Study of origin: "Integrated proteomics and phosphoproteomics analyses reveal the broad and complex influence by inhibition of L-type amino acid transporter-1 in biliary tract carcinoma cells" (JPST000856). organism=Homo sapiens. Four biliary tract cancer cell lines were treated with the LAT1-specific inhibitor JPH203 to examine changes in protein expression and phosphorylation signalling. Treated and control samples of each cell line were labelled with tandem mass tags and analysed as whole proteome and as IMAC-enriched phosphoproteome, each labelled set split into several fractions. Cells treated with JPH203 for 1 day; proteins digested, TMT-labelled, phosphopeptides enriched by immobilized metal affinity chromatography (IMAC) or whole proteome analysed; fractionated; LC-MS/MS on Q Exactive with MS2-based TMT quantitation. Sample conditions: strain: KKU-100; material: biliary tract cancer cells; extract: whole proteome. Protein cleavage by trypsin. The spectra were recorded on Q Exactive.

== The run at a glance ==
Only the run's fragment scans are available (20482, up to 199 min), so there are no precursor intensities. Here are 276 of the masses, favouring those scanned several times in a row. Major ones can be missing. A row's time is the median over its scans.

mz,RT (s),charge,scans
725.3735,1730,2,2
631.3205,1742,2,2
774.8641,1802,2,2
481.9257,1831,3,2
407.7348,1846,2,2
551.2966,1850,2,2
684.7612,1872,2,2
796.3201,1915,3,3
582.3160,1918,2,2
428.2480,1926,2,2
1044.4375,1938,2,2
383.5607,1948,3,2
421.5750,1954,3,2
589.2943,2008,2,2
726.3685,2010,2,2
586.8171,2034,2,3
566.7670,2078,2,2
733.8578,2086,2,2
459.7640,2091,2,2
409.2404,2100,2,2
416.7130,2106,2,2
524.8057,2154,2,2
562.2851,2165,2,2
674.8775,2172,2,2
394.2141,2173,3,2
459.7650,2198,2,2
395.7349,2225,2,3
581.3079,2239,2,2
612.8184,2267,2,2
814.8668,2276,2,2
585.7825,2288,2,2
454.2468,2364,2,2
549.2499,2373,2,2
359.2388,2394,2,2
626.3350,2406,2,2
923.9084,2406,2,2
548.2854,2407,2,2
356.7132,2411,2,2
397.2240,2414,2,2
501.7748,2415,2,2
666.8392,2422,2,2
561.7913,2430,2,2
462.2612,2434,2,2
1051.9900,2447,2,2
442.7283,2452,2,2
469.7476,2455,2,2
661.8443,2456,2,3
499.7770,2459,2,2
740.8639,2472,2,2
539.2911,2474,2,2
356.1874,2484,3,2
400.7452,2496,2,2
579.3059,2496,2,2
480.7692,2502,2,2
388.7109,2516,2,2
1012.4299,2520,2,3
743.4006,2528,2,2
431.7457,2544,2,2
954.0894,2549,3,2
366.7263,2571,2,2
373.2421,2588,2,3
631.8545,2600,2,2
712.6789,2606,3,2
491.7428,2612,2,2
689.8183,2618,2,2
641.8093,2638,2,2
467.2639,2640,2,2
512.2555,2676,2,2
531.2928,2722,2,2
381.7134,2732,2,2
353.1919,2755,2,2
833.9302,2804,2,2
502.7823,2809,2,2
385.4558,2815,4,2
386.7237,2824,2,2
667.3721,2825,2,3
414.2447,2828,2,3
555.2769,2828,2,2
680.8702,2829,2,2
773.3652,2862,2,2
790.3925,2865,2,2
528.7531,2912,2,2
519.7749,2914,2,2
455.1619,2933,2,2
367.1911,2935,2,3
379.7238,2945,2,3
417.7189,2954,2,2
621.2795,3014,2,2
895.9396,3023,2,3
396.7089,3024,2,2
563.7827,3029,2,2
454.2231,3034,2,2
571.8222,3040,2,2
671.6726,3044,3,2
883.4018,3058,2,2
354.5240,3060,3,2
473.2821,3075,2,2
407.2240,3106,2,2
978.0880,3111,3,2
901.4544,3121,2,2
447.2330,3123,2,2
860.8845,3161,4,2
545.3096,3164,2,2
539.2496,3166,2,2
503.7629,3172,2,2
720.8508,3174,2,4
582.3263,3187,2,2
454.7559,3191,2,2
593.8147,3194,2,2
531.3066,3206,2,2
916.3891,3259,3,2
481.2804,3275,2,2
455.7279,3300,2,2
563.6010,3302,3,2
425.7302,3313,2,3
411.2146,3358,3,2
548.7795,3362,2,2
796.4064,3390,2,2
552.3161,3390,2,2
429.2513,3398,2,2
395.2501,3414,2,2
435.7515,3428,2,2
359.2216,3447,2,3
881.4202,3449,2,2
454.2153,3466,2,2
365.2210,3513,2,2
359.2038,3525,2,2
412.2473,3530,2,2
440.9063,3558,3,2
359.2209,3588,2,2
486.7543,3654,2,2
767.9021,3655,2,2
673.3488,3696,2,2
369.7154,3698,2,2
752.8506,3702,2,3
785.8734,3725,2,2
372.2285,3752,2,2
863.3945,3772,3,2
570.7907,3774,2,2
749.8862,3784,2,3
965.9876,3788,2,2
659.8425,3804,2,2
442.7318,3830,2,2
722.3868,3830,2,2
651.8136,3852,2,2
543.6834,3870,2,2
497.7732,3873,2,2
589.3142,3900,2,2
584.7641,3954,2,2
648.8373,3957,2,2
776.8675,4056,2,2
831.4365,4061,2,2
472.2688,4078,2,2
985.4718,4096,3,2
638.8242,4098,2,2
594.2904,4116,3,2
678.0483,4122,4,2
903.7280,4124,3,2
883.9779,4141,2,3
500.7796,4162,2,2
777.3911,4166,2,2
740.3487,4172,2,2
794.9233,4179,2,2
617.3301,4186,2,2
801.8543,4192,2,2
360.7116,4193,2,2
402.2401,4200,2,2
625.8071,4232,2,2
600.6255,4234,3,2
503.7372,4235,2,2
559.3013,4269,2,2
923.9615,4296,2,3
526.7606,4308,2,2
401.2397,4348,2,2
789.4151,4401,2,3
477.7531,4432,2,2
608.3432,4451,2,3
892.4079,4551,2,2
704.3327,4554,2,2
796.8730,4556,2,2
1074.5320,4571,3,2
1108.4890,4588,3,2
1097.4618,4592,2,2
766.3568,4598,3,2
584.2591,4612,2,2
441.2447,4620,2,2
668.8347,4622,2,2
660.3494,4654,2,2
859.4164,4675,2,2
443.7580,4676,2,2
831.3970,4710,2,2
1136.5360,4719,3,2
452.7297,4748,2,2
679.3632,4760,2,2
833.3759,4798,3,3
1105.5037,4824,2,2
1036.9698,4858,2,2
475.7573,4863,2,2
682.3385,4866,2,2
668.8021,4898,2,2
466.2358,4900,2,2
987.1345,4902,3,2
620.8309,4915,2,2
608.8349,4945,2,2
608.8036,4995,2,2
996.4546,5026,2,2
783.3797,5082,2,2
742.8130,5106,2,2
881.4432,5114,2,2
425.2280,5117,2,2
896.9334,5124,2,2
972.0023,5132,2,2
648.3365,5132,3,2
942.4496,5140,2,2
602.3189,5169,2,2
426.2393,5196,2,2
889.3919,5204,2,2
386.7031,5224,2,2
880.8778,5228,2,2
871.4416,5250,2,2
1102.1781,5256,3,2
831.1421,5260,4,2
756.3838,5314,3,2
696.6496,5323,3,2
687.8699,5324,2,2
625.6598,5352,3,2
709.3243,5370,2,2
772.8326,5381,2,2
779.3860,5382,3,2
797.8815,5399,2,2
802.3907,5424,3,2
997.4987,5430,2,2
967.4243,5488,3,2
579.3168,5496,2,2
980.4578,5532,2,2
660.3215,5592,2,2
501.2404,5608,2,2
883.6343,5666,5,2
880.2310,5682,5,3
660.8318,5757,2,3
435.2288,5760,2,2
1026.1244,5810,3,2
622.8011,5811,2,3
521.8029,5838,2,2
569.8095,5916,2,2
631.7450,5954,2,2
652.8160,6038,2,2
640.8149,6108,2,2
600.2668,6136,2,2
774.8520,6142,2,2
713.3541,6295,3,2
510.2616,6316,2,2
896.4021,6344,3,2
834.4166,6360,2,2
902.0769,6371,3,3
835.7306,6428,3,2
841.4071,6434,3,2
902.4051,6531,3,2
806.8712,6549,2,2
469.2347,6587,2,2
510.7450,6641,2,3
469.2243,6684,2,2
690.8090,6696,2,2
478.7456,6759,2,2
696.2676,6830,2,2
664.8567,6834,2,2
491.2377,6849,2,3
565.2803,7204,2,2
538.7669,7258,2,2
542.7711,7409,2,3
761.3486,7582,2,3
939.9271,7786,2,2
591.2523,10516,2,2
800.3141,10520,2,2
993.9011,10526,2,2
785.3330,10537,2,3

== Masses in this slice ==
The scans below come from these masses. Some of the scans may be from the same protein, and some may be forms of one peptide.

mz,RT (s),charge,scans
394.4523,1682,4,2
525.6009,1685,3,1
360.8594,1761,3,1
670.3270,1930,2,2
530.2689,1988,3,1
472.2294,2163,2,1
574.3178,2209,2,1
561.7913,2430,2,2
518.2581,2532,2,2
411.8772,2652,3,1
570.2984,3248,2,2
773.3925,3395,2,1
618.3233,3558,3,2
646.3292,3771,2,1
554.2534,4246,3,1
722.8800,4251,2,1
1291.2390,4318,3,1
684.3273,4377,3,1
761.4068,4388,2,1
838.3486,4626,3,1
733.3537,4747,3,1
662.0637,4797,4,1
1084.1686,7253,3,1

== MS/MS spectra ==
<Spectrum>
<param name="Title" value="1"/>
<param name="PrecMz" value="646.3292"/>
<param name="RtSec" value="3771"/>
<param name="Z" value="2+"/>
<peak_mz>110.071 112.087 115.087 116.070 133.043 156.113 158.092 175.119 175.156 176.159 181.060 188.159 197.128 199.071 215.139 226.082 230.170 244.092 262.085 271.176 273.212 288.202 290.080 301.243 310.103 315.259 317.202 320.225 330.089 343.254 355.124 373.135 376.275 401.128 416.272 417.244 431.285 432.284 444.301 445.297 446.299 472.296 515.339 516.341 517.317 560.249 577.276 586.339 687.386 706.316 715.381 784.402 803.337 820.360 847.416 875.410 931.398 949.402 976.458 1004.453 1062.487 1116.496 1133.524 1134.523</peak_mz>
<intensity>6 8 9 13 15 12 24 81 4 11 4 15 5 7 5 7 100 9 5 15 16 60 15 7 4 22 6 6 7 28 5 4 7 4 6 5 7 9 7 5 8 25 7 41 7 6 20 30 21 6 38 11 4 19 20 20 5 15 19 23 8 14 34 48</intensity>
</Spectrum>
Proposed peptides:
- [+229.1629]-LENEC[+57.0215]EIR, 0.99
Matched peaks: Imm-R-NH3 = 112.087; Imm-C(cam) = 133.043; y1-NH3 = 158.092; y1 = 175.119; int(EN-H2O) = 226.082; intact tag = 230.170; int(EN) = 244.092; int(EC[+57.0215]-CO) = 262.085; y2-NH3 = 271.176; y2 = 288.202; int(EC[+57.0215]) = 290.080; a1 = 315.259; b1 = 343.254; int(ENE-H2O) = 355.124; int(ENE) = 373.135; y3 = 417.244; a2 = 444.301; b2 = 472.296; y4-NH3 = 560.249; y4 = 577.276; b3 = 586.339; a4 = 687.386; y5 = 706.316; b4 = 715.381; y6-NH3 = 803.337; y6 = 820.360; a5 = 847.416; b5 = 875.410; y7-H2O = 931.398; y7 = 949.402; a6 = 976.458; b6 = 1004.453

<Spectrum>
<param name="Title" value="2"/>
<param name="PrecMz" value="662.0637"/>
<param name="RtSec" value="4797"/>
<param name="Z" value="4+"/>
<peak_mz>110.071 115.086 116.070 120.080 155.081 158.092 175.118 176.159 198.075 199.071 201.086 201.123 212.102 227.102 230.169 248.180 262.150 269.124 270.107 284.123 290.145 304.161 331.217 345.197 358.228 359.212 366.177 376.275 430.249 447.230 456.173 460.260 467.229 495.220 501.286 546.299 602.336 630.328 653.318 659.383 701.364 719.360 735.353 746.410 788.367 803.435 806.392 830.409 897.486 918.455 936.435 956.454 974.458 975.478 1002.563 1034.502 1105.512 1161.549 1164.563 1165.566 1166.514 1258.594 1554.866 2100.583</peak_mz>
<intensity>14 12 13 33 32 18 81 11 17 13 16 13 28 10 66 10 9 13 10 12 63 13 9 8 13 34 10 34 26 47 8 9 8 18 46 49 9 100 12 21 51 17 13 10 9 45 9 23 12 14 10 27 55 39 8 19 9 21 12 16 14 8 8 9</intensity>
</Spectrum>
Proposed peptides:
- [+229.1629]-EAAEAESGMAPGGPGEGDGSLVNASR, 0.99
Matched peaks: int(PG) = 155.081; y1-NH3 = 158.092; y1 = 175.118; int(AE) = 201.086; int(SL) = 201.123; int(PGG) = 212.102; intact tag = 230.169; y2 = 262.150; int(GGPG) = 269.124; int(PGE) = 284.123; a1 = 331.217; b1 = 359.212; int(PGGPG) = 366.177; b2 = 430.249; y4 = 447.230; int(PGEGD) = 456.173; int(PGGPGE) = 495.220; b3 = 501.286; y5 = 546.299; a4 = 602.336; b4 = 630.328; y6 = 659.383; b5 = 701.364; y16(2+) = 735.353; y7 = 746.410; y8 = 803.435; b6 = 830.409; y9 = 918.455; b8-H2O = 956.454; b8 = 974.458; y10 = 975.478; y12 = 1161.549; y13 = 1258.594

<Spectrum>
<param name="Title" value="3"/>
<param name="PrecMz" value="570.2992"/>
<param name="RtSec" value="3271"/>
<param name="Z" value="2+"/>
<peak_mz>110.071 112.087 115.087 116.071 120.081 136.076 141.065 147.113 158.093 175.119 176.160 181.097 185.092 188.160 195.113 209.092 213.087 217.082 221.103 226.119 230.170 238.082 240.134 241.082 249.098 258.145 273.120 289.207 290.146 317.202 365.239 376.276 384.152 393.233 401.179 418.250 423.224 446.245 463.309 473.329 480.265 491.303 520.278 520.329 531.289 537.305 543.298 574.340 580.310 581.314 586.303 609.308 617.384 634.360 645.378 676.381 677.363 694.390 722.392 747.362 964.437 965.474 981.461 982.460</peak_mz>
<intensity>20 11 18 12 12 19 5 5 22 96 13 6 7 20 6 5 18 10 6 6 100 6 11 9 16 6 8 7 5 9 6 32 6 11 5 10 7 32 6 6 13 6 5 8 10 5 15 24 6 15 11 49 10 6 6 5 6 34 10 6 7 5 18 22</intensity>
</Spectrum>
Proposed peptides:
- [+229.1629]-YSEIQDR, 0.99
Matched peaks: Imm-R-NH3 = 112.087; Imm-Y = 136.076; y1-NH3 = 158.093; y1 = 175.119; intact tag = 230.170; y2-NH3 = 273.120; y2 = 290.146; a1 = 365.239; b1 = 393.233; y3-NH3 = 401.179; b2 = 480.265; y4 = 531.289; a3 = 581.314; b3 = 609.308; b4 = 722.392; y6 = 747.362; b6 = 965.474

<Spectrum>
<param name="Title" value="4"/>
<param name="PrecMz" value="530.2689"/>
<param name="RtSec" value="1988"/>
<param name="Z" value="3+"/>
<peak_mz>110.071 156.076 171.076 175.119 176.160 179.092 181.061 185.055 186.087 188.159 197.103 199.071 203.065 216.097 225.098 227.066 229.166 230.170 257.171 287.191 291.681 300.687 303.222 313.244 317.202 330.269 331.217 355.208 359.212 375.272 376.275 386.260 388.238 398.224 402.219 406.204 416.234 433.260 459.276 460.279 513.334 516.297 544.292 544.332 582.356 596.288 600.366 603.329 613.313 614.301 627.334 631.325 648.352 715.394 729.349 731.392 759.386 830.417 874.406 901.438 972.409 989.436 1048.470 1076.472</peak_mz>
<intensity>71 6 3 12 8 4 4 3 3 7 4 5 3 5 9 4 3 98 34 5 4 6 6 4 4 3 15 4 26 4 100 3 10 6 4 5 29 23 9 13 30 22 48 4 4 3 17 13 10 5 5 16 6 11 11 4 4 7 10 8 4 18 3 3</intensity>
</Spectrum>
Proposed peptides:
- [+229.1629]-EGQSQDDSHK[+229.1629], 0.99
Matched peaks: Imm-H = 110.071; int(DS-H2O) = 185.055; int(GQ) = 186.087; int(SH-CO) = 197.103; int(DS) = 203.065; int(QS) = 216.097; int(SH) = 225.098; intact tag = 230.170; y2(2+) = 257.171; y3-H2O(2+) = 291.681; y3(2+) = 300.687; a1 = 331.217; b1 = 359.212; y1 = 376.275; a2 = 388.238; b2-H2O = 398.224; b2 = 416.234; y2 = 513.334; a3 = 516.297; b3 = 544.292; y3-H2O = 582.356; y3 = 600.366; a4 = 603.329; b4-H2O = 613.313; b4-NH3 = 614.301; b4 = 631.325; y4 = 715.394; a5 = 731.392; b5 = 759.386; y5 = 830.417; b6 = 874.406; b7-NH3 = 972.409; b7 = 989.436; a8 = 1048.470; b8 = 1076.472

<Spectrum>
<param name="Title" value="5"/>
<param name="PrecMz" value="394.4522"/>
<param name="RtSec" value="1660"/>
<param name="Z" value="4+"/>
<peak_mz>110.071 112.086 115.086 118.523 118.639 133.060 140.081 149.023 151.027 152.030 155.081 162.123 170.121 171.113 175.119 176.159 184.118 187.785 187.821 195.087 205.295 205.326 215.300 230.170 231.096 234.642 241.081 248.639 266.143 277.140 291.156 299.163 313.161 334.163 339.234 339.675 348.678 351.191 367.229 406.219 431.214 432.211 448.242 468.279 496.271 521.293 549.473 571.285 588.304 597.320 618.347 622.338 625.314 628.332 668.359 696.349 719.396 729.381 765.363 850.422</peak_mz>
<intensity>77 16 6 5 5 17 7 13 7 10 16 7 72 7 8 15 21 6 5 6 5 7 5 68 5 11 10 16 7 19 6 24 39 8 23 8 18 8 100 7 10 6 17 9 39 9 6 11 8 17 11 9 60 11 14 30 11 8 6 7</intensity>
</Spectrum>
Proposed peptides:
- [+229.1629]-HEEAPGHRPTTN, 0.99
Matched peaks: Imm-H = 110.071; Imm-R-NH3 = 112.086; y1 = 133.060; int(PG) = 155.081; b1(2+) = 184.118; int(GH) = 195.087; intact tag = 230.170; b2(2+) = 248.639; b3(2+) = 313.161; a1 = 339.234; b4-H2O(2+) = 339.675; b4(2+) = 348.678; int(GHR) = 351.191; b1 = 367.229; y8-H2O(2+) = 431.214; y4 = 432.211; int(PGHR) = 448.242; a2 = 468.279; b2 = 496.271; y5-NH3 = 571.285; y5 = 588.304; a3 = 597.320; b3 = 625.314; a4 = 668.359; b4 = 696.349; y7-NH3 = 765.363; b6 = 850.422

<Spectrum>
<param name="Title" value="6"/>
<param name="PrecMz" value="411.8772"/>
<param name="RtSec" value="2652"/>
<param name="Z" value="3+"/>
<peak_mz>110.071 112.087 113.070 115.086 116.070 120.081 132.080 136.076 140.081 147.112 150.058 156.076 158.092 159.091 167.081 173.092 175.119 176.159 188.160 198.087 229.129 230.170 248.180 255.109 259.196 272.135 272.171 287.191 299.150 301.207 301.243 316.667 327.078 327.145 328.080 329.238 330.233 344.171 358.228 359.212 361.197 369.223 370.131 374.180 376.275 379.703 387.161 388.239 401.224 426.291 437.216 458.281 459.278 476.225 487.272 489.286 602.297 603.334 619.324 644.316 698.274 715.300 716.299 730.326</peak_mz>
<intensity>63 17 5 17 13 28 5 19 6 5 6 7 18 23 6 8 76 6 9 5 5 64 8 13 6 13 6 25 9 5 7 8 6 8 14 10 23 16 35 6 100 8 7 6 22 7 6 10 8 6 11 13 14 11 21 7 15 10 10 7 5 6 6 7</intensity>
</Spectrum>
Proposed peptides:
- [+229.1629]-GAEDRDWR, 0.99
Matched peaks: Imm-R-NH3 = 112.087; y1-NH3 = 158.092; Imm-W = 159.091; y1 = 175.119; intact tag = 230.170; a1 = 259.196; int(DR) = 272.135; b1 = 287.191; y4(2+) = 316.667; a2 = 330.233; y2-NH3 = 344.171; b2 = 358.228; y2 = 361.197; y5(2+) = 374.180; b5(2+) = 379.703; int(DRD) = 387.161; b6(2+) = 437.216; a3 = 459.278; y3 = 476.225; b3 = 487.272; b4 = 602.297; y5-NH3 = 730.326

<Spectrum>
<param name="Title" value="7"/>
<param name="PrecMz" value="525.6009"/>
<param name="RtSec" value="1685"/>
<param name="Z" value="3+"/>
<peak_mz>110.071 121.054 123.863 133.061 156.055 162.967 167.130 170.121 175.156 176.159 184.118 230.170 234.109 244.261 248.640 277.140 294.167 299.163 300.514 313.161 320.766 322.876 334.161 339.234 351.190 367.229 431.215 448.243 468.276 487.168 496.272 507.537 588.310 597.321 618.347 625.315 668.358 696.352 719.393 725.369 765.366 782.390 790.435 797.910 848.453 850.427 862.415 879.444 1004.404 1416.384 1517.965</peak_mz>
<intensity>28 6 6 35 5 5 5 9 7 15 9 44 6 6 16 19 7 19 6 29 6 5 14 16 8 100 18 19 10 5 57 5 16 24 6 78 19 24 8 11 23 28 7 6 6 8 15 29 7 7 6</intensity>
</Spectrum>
The same neutral mass as scan 5, in a different charge state and at about the same time. Recurring here: scan 5's b2, b2(2+), b3, b3(2+), b4, b6, y1 and y5.
Proposed peptides:
- [+229.1629]-HEEAPGHRPTTN, 0.99
Matched peaks: Imm-H = 110.071; y1 = 133.061; b1(2+) = 184.118; intact tag = 230.170; y2 = 234.109; b2(2+) = 248.640; int(HR) = 294.167; b3(2+) = 313.161; a1 = 339.234; int(GHR) = 351.190; b1 = 367.229; y8-H2O(2+) = 431.215; int(PGHR) = 448.243; a2 = 468.276; b2 = 496.272; y5 = 588.310; a3 = 597.321; b3 = 625.315; a4 = 668.358; b4 = 696.352; y6 = 725.369; y7-NH3 = 765.366; y7 = 782.390; b6 = 850.427; y8-NH3 = 862.415; y8 = 879.444

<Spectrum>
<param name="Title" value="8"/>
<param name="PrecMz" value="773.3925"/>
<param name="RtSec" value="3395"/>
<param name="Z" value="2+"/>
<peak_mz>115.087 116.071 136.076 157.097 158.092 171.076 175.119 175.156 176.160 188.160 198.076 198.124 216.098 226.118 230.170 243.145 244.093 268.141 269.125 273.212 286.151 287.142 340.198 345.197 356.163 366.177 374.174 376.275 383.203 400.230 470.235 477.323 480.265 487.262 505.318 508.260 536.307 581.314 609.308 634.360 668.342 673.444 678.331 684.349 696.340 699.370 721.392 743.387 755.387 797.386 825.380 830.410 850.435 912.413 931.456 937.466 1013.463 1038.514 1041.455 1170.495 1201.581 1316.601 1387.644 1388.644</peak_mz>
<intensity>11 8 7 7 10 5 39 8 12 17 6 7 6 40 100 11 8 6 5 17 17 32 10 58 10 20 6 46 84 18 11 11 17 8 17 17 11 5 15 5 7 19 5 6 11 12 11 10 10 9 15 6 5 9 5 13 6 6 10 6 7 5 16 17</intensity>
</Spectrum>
Proposed peptides:
- [+229.1629]-DYTSESEEK[+229.1629], 0.90
Matched peaks: Imm-Y = 136.076; intact tag = 230.170; b1 = 345.197; y1 = 376.275; a2 = 480.265; y2 = 505.318; b2 = 508.260; a3 = 581.314; b3 = 609.308; y3 = 634.360; a4 = 668.342; b4-H2O = 678.331; b4 = 696.340; y4 = 721.392; a5 = 797.386; b5 = 825.380; y5 = 850.435; b6 = 912.413; y6 = 937.466; a7 = 1013.463; y7 = 1038.514; b7 = 1041.455; b8 = 1170.495; y8 = 1201.581

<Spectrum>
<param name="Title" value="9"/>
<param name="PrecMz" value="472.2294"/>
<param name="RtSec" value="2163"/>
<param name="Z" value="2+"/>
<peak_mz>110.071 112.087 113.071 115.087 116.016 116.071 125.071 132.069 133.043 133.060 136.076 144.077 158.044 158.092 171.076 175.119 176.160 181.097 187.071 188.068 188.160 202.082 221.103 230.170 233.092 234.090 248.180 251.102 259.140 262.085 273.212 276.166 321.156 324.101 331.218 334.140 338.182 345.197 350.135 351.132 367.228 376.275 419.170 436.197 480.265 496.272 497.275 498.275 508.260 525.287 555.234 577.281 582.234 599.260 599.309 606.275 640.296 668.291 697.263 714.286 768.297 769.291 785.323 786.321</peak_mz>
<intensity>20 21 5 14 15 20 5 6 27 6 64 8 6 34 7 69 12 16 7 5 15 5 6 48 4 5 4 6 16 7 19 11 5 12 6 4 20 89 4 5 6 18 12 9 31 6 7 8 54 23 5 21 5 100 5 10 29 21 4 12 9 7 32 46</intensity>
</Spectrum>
Proposed peptides: no confident match

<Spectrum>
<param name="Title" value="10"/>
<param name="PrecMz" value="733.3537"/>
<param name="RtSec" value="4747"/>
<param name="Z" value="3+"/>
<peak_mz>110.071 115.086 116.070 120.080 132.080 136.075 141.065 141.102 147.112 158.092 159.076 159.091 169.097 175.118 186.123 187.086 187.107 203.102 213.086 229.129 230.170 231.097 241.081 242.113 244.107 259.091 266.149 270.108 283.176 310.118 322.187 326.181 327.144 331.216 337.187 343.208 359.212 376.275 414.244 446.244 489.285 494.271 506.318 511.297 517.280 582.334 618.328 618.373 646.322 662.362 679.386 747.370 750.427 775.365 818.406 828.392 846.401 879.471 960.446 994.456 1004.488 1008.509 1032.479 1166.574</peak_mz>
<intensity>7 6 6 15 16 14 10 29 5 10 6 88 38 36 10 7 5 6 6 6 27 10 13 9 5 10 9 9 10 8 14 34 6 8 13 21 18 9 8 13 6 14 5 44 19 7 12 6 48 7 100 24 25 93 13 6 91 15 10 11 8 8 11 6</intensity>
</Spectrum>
Proposed peptides:
- [+229.1629]-ESAEEAWGTEEAPAPAPAR, 0.99
Matched peaks: int(SA-H2O) = 141.065; int(AP-CO) = 141.102; y1-NH3 = 158.092; int(SA) = 159.076; Imm-W = 159.091; int(AP) = 169.097; y1 = 175.118; int(TE-CO) = 203.102; int(TE-H2O) = 213.086; y2-NH3 = 229.129; intact tag = 230.170; int(TE) = 231.097; int(EE-H2O) = 241.081; int(WG) = 244.107; int(EE) = 259.091; int(PAP) = 266.149; y3-NH3 = 326.181; a1 = 331.216; int(APAP) = 337.187; y3 = 343.208; b1 = 359.212; y4 = 414.244; b2 = 446.244; a3 = 489.285; y5-NH3 = 494.271; y5 = 511.297; b3 = 517.280; y6 = 582.334; a4 = 618.328; b4 = 646.322; y7-NH3 = 662.362; y7 = 679.386; a5 = 747.370; y8 = 750.427; b5 = 775.365; a6 = 818.406; b6-H2O = 828.392; b6 = 846.401; y9 = 879.471; a7 = 1004.488; y10 = 1008.509; b7 = 1032.479; y12 = 1166.574

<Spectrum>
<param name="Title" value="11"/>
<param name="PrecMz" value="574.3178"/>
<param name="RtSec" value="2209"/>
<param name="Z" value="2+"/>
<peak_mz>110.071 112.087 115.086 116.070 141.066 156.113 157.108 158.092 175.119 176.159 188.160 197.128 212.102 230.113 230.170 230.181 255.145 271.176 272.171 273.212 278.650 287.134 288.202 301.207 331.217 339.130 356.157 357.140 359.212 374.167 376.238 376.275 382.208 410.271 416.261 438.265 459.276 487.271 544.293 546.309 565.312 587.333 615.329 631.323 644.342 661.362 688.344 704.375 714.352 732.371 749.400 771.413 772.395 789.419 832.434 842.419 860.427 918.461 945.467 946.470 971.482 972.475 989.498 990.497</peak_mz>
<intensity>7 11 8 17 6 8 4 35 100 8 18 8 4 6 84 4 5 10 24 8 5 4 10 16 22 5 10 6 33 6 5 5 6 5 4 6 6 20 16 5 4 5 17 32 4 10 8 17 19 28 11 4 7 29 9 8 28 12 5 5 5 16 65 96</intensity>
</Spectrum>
Proposed peptides:
- [+229.1629]-EQSGTQIR, 0.85
- something unlisted, 0.15
Matched peaks: Imm-R-NH3 = 112.087; y1-H2O = 157.108; y1-NH3 = 158.092; y1 = 175.119; int(TQ-H2O) = 212.102; int(TQ) = 230.113; intact tag = 230.170; y2-NH3 = 271.176; int(GTQ) = 287.134; y2 = 288.202; a1 = 331.217; b1 = 359.212; int(QSGT) = 374.167; y3 = 416.261; a2 = 459.276; b2 = 487.271; a3 = 546.309; precursor-H2O(2+) = 565.312; b4 = 631.323; y6-NH3 = 644.342; y6 = 661.362; a5 = 704.375; b5 = 732.371; y7-H2O = 771.413; y7-NH3 = 772.395; y7 = 789.419; a6 = 832.434; b6-H2O = 842.419; b6 = 860.427

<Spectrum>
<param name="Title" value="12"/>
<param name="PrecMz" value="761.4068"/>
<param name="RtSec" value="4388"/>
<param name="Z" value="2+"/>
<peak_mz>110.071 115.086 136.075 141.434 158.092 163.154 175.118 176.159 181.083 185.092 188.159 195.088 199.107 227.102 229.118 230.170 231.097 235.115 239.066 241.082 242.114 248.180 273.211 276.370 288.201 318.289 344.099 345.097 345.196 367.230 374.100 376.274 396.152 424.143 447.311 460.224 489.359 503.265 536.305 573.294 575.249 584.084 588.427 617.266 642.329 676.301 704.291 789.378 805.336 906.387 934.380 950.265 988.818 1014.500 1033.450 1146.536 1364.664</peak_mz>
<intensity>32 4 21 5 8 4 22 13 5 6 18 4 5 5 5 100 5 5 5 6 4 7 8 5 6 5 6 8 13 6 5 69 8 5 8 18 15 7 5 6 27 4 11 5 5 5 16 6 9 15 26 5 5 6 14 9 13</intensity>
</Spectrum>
Proposed peptides:
- [+229.1629]-DDDETEVLK[+229.1629], 0.99
Matched peaks: intact tag = 230.170; b1 = 345.196; y1 = 376.274; b2 = 460.224; y2 = 489.359; b3 = 575.249; y3 = 588.427; a4 = 676.301; b4 = 704.291; b5 = 805.336; a6 = 906.387; b6 = 934.380; b7 = 1033.450; b8 = 1146.536

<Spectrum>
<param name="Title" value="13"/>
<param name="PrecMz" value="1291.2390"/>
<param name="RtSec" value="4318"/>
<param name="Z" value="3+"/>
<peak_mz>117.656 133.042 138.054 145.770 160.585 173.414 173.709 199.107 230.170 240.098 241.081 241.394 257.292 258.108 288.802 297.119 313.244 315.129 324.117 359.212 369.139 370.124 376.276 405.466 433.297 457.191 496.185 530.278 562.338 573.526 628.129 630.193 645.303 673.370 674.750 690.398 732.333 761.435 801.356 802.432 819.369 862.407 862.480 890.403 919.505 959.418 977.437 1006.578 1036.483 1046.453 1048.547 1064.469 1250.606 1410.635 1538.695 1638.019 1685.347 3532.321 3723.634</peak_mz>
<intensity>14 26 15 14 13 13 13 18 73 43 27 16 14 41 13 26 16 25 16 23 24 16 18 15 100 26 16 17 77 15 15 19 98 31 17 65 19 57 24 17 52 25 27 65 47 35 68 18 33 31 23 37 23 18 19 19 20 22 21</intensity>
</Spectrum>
Proposed peptides:
- [+229.1629]-EGGGDSSASSPTEEEQEQGEIGAC[+57.0215]SDEGTAQEGK[+229.1629], 0.99
Matched peaks: Imm-C(cam) = 133.042; int(PT) = 199.107; intact tag = 230.170; int(EQ-H2O) = 240.098; int(EQ) = 258.108; int(EQG-H2O) = 297.119; int(EQG) = 315.129; b1 = 359.212; y1 = 376.276; y2 = 433.297; int(PTEE) = 457.191; b4 = 530.278; y3 = 562.338; b5 = 645.303; y4-NH3 = 673.370; y4 = 690.398; b6 = 732.333; y5 = 761.435; b7-H2O = 801.356; b7 = 819.369; a8 = 862.407; y6 = 862.480; b8 = 890.403; y7 = 919.505; b9-H2O = 959.418; b9 = 977.437; b10-H2O = 1046.453; y8 = 1048.547; b10 = 1064.469; y10 = 1250.606; y11 = 1410.635; y13 = 1538.695

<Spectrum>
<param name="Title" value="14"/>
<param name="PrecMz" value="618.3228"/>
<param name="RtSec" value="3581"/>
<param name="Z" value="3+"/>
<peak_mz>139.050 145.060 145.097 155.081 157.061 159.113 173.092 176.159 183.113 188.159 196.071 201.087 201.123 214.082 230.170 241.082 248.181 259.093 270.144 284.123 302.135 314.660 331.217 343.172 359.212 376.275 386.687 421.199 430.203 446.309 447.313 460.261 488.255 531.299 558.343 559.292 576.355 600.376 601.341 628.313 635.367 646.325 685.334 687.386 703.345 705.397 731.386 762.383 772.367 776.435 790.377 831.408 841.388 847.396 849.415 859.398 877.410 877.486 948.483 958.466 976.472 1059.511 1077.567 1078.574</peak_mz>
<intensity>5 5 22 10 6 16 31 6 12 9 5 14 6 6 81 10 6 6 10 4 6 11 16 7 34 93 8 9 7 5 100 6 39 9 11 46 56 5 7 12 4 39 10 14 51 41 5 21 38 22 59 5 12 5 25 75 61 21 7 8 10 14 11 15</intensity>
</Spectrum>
Proposed peptides:
- [+229.1629]-EEASGSSVTAEEAK[+229.1629], 0.99
Matched peaks: int(SG) = 145.060; int(TA-CO) = 145.097; int(TA-H2O) = 155.081; int(TA) = 173.092; int(VT-H2O) = 183.113; int(EA) = 201.087; int(VT) = 201.123; intact tag = 230.170; int(EE-H2O) = 241.082; int(EE) = 259.093; int(TAE-H2O) = 284.123; int(TAE) = 302.135; a1 = 331.217; b1 = 359.212; y1 = 376.275; y2 = 447.313; a2 = 460.261; b2 = 488.255; a3 = 531.299; y3-H2O = 558.343; b3 = 559.292; y3 = 576.355; b4-H2O = 628.313; b4 = 646.325; b5-H2O = 685.334; y4-H2O = 687.386; b5 = 703.345; y4 = 705.397; a6 = 762.383; b6-H2O = 772.367; y5 = 776.435; b6 = 790.377; a7 = 849.415; b7-H2O = 859.398; b7 = 877.410; y6 = 877.486; a8 = 948.483; b8-H2O = 958.466; b8 = 976.472; b9-H2O = 1059.511

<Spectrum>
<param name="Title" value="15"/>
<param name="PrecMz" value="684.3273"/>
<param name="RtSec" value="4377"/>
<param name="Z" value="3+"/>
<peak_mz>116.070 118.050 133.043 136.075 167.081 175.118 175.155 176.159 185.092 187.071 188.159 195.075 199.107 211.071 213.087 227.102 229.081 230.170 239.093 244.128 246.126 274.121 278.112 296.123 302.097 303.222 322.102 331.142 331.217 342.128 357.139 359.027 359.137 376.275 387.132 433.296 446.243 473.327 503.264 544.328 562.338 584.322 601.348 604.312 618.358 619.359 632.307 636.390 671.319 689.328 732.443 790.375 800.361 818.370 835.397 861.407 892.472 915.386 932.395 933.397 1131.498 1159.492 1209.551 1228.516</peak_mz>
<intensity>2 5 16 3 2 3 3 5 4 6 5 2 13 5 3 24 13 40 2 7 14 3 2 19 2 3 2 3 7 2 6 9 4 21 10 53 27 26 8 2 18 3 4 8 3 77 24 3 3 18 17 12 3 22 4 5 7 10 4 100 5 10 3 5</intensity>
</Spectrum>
Proposed peptides:
- [+229.1629]-TDGEGEDPEC[+57.0215]LGEGK[+229.1629], 0.99
Matched peaks: Imm-C(cam) = 133.043; int(DP-CO) = 185.092; int(GE) = 187.071; int(PE-CO) = 199.107; int(DP) = 213.087; int(PE) = 227.102; intact tag = 230.170; int(C[+57.0215]L-CO) = 246.126; int(C[+57.0215]L) = 274.121; int(DGE) = 302.097; a1 = 303.222; int(C[+57.0215]LG) = 331.142; b1 = 331.217; int(EDP) = 342.128; y1 = 376.275; int(PEC[+57.0215]) = 387.132; y2 = 433.296; b2 = 446.243; b3 = 503.264; y3-H2O = 544.328; y3 = 562.338; y4-H2O = 601.348; a4 = 604.312; y4 = 619.359; b4 = 632.307; b5-H2O = 671.319; b5 = 689.328; y5 = 732.443; a6 = 790.375; b6-H2O = 800.361; b6 = 818.370; y6 = 892.472; b7-H2O = 915.386; b7 = 933.397; a9 = 1131.498; b9 = 1159.492

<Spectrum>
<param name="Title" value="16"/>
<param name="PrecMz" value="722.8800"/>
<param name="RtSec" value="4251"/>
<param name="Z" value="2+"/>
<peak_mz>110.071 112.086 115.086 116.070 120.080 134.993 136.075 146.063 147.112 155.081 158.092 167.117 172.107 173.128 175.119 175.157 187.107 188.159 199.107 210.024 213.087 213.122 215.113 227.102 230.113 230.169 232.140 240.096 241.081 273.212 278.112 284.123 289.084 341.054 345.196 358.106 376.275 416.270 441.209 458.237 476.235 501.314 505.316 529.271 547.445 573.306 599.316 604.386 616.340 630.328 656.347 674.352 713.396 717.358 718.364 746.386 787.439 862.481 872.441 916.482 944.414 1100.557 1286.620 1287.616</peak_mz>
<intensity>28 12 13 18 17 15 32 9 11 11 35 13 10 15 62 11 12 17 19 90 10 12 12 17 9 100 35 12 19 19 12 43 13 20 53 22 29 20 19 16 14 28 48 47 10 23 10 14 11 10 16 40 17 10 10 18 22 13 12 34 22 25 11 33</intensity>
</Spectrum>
Proposed peptides:
- [+229.1629]-DVETLEAPEGR, 0.99
Matched peaks: Imm-R-NH3 = 112.086; y1-NH3 = 158.092; y1 = 175.119; y2-NH3 = 215.113; intact tag = 230.169; y2 = 232.140; int(PEG) = 284.123; b1 = 345.196; a2 = 416.270; y4-NH3 = 441.209; y4 = 458.237; y5 = 529.271; b3 = 573.306; b4-H2O = 656.347; b4 = 674.352; b5 = 787.439; y8 = 872.441; b6 = 916.482; y10 = 1100.557

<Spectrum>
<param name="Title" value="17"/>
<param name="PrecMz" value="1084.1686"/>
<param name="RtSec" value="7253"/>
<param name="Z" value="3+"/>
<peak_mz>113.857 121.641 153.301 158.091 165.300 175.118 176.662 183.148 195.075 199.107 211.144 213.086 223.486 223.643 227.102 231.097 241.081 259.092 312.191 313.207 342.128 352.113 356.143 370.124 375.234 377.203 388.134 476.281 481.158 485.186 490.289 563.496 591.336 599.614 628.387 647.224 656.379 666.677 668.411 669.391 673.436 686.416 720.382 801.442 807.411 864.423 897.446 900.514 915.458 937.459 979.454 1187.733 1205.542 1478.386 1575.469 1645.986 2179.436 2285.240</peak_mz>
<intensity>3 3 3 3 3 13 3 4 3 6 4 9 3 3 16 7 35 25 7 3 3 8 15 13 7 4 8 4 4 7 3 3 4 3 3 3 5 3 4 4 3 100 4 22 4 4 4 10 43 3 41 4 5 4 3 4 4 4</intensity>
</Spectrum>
Proposed peptides:
- [+229.1629]-M[+15.9949]LTESGDPEEEEEEEEELVDPLTTVR, 0.99
Matched peaks: y1-NH3 = 158.091; y1 = 175.118; int(PL-CO) = 183.148; int(PE-CO) = 199.107; int(PL) = 211.144; int(DP) = 213.086; int(PE) = 227.102; int(TE) = 231.097; int(EE-H2O) = 241.081; int(EE) = 259.092; int(PLT) = 312.191; int(DPE) = 342.128; int(PEE) = 356.143; int(EEE-H2O) = 370.124; y3 = 375.234; b1 = 377.203; int(EEE) = 388.134; y4 = 476.281; int(PEEE) = 485.186; b2 = 490.289; b3 = 591.336; b4-CH4SO = 656.379; y6-H2O = 668.411; y6-NH3 = 669.391; y6 = 686.416; b4 = 720.382; y7 = 801.442; b5 = 807.411; b6 = 864.423; y8 = 900.514; b7-CH4SO = 915.458; b7 = 979.454; b9 = 1205.542

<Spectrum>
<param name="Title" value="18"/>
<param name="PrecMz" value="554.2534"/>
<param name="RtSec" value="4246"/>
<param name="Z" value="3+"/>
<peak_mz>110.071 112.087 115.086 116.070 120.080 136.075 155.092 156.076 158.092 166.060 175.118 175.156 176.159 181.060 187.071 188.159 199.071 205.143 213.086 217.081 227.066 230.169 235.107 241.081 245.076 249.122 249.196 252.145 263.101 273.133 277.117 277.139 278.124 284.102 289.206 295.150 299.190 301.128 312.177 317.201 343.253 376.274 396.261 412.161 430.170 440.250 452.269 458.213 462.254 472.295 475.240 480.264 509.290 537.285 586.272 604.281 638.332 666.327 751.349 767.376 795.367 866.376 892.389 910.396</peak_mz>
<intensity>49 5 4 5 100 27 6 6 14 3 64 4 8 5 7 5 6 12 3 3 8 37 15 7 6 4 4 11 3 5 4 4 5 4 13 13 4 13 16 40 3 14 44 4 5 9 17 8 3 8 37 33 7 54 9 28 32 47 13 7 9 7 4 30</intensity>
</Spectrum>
Proposed peptides:
- [+229.1629]-SYGEEDFEYHR, 0.99
Matched peaks: Imm-H = 110.071; Imm-R-NH3 = 112.087; Imm-F = 120.080; Imm-Y = 136.075; y1-NH3 = 158.092; y1 = 175.118; int(GE) = 187.071; int(ED-CO) = 217.081; int(ED-H2O) = 227.066; intact tag = 230.169; int(DF-CO) = 235.107; int(ED) = 245.076; int(FE-CO) = 249.122; int(DF) = 263.101; int(YH-CO) = 273.133; int(FE) = 277.117; a1 = 289.206; y2-NH3 = 295.150; int(YH) = 301.128; y2 = 312.177; b1 = 317.201; int(EYH-H2O) = 412.161; int(EYH) = 430.170; a2 = 452.269; y3-NH3 = 458.213; b2-H2O = 462.254; y3 = 475.240; b2 = 480.264; a3 = 509.290; b3 = 537.285; y4-H2O = 586.272; y4 = 604.281; a4 = 638.332; b4 = 666.327; y5 = 751.349; a5 = 767.376; b5 = 795.367; y6 = 866.376; b6-H2O = 892.389; b6 = 910.396

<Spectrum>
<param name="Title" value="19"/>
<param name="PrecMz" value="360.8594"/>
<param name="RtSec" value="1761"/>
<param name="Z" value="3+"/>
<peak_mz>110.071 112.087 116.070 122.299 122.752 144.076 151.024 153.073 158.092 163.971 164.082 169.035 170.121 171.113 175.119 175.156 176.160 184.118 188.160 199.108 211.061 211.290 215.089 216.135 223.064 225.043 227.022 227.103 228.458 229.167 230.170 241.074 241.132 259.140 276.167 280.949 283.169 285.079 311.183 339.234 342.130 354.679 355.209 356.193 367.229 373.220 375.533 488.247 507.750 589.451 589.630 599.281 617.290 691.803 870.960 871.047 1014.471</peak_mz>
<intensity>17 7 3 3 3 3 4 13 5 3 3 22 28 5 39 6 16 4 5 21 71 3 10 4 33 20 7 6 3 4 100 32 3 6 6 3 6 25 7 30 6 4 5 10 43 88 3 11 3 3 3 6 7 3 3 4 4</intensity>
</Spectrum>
Proposed peptides:
- [+229.1629]-HPEDPTR, 0.99
Matched peaks: Imm-H = 110.071; Imm-R-NH3 = 112.087; y1-NH3 = 158.092; y1 = 175.119; b1(2+) = 184.118; intact tag = 230.170; y2-NH3 = 259.140; y2 = 276.167; a1 = 339.234; int(PED) = 342.130; b4(2+) = 354.679; y3-H2O = 355.209; y3-NH3 = 356.193; b1 = 367.229; y3 = 373.220; y4 = 488.247; y5-H2O = 599.281; y5 = 617.290

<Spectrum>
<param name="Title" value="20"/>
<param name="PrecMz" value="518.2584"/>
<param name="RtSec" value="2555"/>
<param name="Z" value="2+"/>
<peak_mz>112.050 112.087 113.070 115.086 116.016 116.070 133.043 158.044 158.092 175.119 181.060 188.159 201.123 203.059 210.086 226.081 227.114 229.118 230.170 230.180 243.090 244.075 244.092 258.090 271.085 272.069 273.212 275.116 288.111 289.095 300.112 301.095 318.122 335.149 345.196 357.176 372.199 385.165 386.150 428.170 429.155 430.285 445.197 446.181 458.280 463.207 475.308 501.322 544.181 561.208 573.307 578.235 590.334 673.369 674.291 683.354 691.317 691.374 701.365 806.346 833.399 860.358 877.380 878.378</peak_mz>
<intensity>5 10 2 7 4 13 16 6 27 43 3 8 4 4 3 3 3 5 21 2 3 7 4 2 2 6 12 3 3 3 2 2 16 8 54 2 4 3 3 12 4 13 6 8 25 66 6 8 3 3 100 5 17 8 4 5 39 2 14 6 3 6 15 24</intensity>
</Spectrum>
Proposed peptides: not identified

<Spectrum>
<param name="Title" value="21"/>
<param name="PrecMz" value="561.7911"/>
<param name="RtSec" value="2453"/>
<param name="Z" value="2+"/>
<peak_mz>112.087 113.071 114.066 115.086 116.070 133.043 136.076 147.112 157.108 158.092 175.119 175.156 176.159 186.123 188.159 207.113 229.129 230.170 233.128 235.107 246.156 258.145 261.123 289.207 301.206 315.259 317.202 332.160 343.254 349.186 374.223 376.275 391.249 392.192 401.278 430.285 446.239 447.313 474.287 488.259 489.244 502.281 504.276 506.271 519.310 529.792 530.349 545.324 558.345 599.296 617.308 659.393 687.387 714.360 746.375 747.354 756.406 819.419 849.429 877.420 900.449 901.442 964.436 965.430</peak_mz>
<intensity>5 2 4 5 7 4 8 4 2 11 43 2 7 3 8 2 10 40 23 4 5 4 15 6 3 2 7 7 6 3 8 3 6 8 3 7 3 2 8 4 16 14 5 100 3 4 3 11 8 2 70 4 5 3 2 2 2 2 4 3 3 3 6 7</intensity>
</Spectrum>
Proposed peptides:
- [+229.1629]-SGQDPYAR, 0.99
Matched peaks: Imm-R-NH3 = 112.087; Imm-Y = 136.076; y1-H2O = 157.108; y1-NH3 = 158.092; y1 = 175.119; int(YA-CO) = 207.113; y2-NH3 = 229.129; intact tag = 230.170; int(PY-CO) = 233.128; int(YA) = 235.107; y2 = 246.156; int(PY) = 261.123; a1 = 289.207; b1 = 317.202; int(PYA) = 332.160; b2 = 374.223; y3-NH3 = 392.192; a3 = 474.287; y4-H2O = 488.259; y4-NH3 = 489.244; b3 = 502.281; y4 = 506.271; b4-H2O = 599.296; b4 = 617.308; b5 = 714.360; a6 = 849.429; b6 = 877.420

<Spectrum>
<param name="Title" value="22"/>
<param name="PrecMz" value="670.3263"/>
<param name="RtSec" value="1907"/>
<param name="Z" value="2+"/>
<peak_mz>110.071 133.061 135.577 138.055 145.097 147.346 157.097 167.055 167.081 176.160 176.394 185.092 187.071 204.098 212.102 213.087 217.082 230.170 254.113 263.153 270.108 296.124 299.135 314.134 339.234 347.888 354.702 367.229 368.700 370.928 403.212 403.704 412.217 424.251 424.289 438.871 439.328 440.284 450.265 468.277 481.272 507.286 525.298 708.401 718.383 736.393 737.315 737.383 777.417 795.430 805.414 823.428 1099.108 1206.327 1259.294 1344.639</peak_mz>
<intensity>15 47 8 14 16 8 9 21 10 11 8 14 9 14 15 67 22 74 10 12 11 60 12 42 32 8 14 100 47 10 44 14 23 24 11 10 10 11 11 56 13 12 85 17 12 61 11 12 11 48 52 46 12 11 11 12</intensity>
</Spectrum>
Proposed peptides:
- [+229.1629]-HTGPNSPDTAN, 0.99
Matched peaks: Imm-H = 110.071; y1 = 133.061; int(SP-CO) = 157.097; int(SP-H2O) = 167.081; int(SP) = 185.092; y2-NH3 = 187.071; y2 = 204.098; int(PN) = 212.102; int(PD) = 213.087; int(DT) = 217.082; intact tag = 230.170; int(PDT-H2O) = 296.124; int(PNS) = 299.135; int(PDT) = 314.134; a1 = 339.234; b1 = 367.229; b5(2+) = 368.700; b6-H2O(2+) = 403.212; b6-NH3(2+) = 403.704; b6(2+) = 412.217; a2 = 440.284; b2-H2O = 450.265; b2 = 468.277; b3-H2O = 507.286; b3 = 525.298; a5 = 708.401; b5-H2O = 718.383; b5 = 736.393; a6 = 795.430; b6-H2O = 805.414; b6 = 823.428

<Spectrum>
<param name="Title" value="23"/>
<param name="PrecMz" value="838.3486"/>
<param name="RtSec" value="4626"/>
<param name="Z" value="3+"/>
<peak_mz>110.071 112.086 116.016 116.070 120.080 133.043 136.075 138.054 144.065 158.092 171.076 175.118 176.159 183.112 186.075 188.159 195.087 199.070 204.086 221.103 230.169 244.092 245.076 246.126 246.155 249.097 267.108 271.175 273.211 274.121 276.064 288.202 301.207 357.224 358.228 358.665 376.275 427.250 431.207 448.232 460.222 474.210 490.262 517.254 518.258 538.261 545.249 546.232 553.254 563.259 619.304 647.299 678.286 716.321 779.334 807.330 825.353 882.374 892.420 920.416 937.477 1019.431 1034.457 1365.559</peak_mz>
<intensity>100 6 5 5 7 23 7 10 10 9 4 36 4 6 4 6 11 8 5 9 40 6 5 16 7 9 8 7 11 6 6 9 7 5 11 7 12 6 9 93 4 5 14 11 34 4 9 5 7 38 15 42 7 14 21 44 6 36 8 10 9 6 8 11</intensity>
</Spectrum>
Proposed peptides:
- [+229.1629]-AGC[+57.0215]EC[+57.0215]LNESDEHGFDN[+0.9840]C[+57.0215]LR, 0.99
Matched peaks: Imm-H = 110.071; Imm-R-NH3 = 112.086; Imm-F = 120.080; Imm-C(cam) = 133.043; y1-NH3 = 158.092; y1 = 175.118; int(HG) = 195.087; intact tag = 230.169; int(NE) = 244.092; int(DE) = 245.076; int(C[+57.0215]L-CO) = 246.126; int(EH-H2O) = 249.097; int(EH) = 267.108; y2-NH3 = 271.175; a1 = 273.211; int(C[+57.0215]L) = 274.121; int(N[+0.9840]C[+57.0215]) = 276.064; y2 = 288.202; b1 = 301.207; b2 = 358.228; y3-NH3 = 431.207; y3 = 448.232; a3 = 490.262; b3 = 518.258; y4-H2O = 545.249; y4-NH3 = 546.232; y4 = 563.259; a4 = 619.304; b4 = 647.299; y5 = 678.286; a5 = 779.334; b5 = 807.330; y6 = 825.353; y7 = 882.374; a6 = 892.420; b6 = 920.416; y8 = 1019.431; b7 = 1034.457; b10 = 1365.559

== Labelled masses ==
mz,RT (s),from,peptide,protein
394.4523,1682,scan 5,[+229.1629]-HEEAPGHRPTTN,CSRP1
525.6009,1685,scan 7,[+229.1629]-HEEAPGHRPTTN,CSRP1
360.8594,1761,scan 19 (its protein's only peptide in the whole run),[+229.1629]-HPEDPTR,CENPK (rests on one peptide)
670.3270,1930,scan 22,[+229.1629]-HTGPNSPDTAN,HNRNPH1 (or a close relative)
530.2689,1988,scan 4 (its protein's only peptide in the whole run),[+229.1629]-EGQSQDDSHK[+229.1629],ZCCHC4 (rests on one peptide)
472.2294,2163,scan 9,unknown,-
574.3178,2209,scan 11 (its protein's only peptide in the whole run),[+229.1629]-EQSGTQIR,EXOG (rests on one peptide)
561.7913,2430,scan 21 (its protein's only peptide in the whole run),[+229.1629]-SGQDPYAR,GALNT2 (rests on one peptide)
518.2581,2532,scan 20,unknown,-
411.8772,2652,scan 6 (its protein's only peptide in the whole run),[+229.1629]-GAEDRDWR,OPTN (rests on one peptide)
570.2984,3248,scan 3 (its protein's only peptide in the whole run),[+229.1629]-YSEIQDR,MACF1 (or a close relative) (rests on one peptide)
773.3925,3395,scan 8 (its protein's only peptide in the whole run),[+229.1629]-DYTSESEEK[+229.1629],GRAMD1B (rests on one peptide)
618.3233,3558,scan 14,[+229.1629]-EEASGSSVTAEEAK[+229.1629],XRCC5
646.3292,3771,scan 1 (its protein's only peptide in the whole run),[+229.1629]-LENEC[+57.0215]EIR,CC2D1B (rests on one peptide)
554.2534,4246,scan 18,[+229.1629]-SYGEEDFEYHR,SLC4A2
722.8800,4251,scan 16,[+229.1629]-DVETLEAPEGR,IRGQ
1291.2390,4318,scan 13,[+229.1629]-EGGGDSSASSPTEEEQEQGEIGAC[+57.0215]SDEGTAQEGK[+229.1629],MARCKSL1
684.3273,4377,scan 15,[+229.1629]-TDGEGEDPEC[+57.0215]LGEGK[+229.1629],IRGQ
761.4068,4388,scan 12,[+229.1629]-DDDETEVLK[+229.1629],XRCC5
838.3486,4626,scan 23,[+229.1629]-AGC[+57.0215]EC[+57.0215]LNESDEHGFDN[+0.9840]C[+57.0215]LR,TXNL1
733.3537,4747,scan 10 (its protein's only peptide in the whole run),[+229.1629]-ESAEEAWGTEEAPAPAPAR,BLOC1S3 (rests on one peptide)
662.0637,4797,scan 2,[+229.1629]-EAAEAESGMAPGGPGEGDGSLVNASR,DHX30
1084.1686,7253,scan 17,[+229.1629]-M[+15.9949]LTESGDPEEEEEEEEELVDPLTTVR,UQCRH (or a close relative)

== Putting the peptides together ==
- Scans 12 and 14: 2 peptides of X-ray repair cross-complementing protein 5 (XRCC5, P13010). These scans cover residues 299-307 and 689-702 of its 732 residues.
- Scans 15 and 16: 2 peptides of Immunity-related GTPase family Q protein (IRGQ, Q8WZA9). These scans cover residues 31-41 and 331-345 of its 623 residues.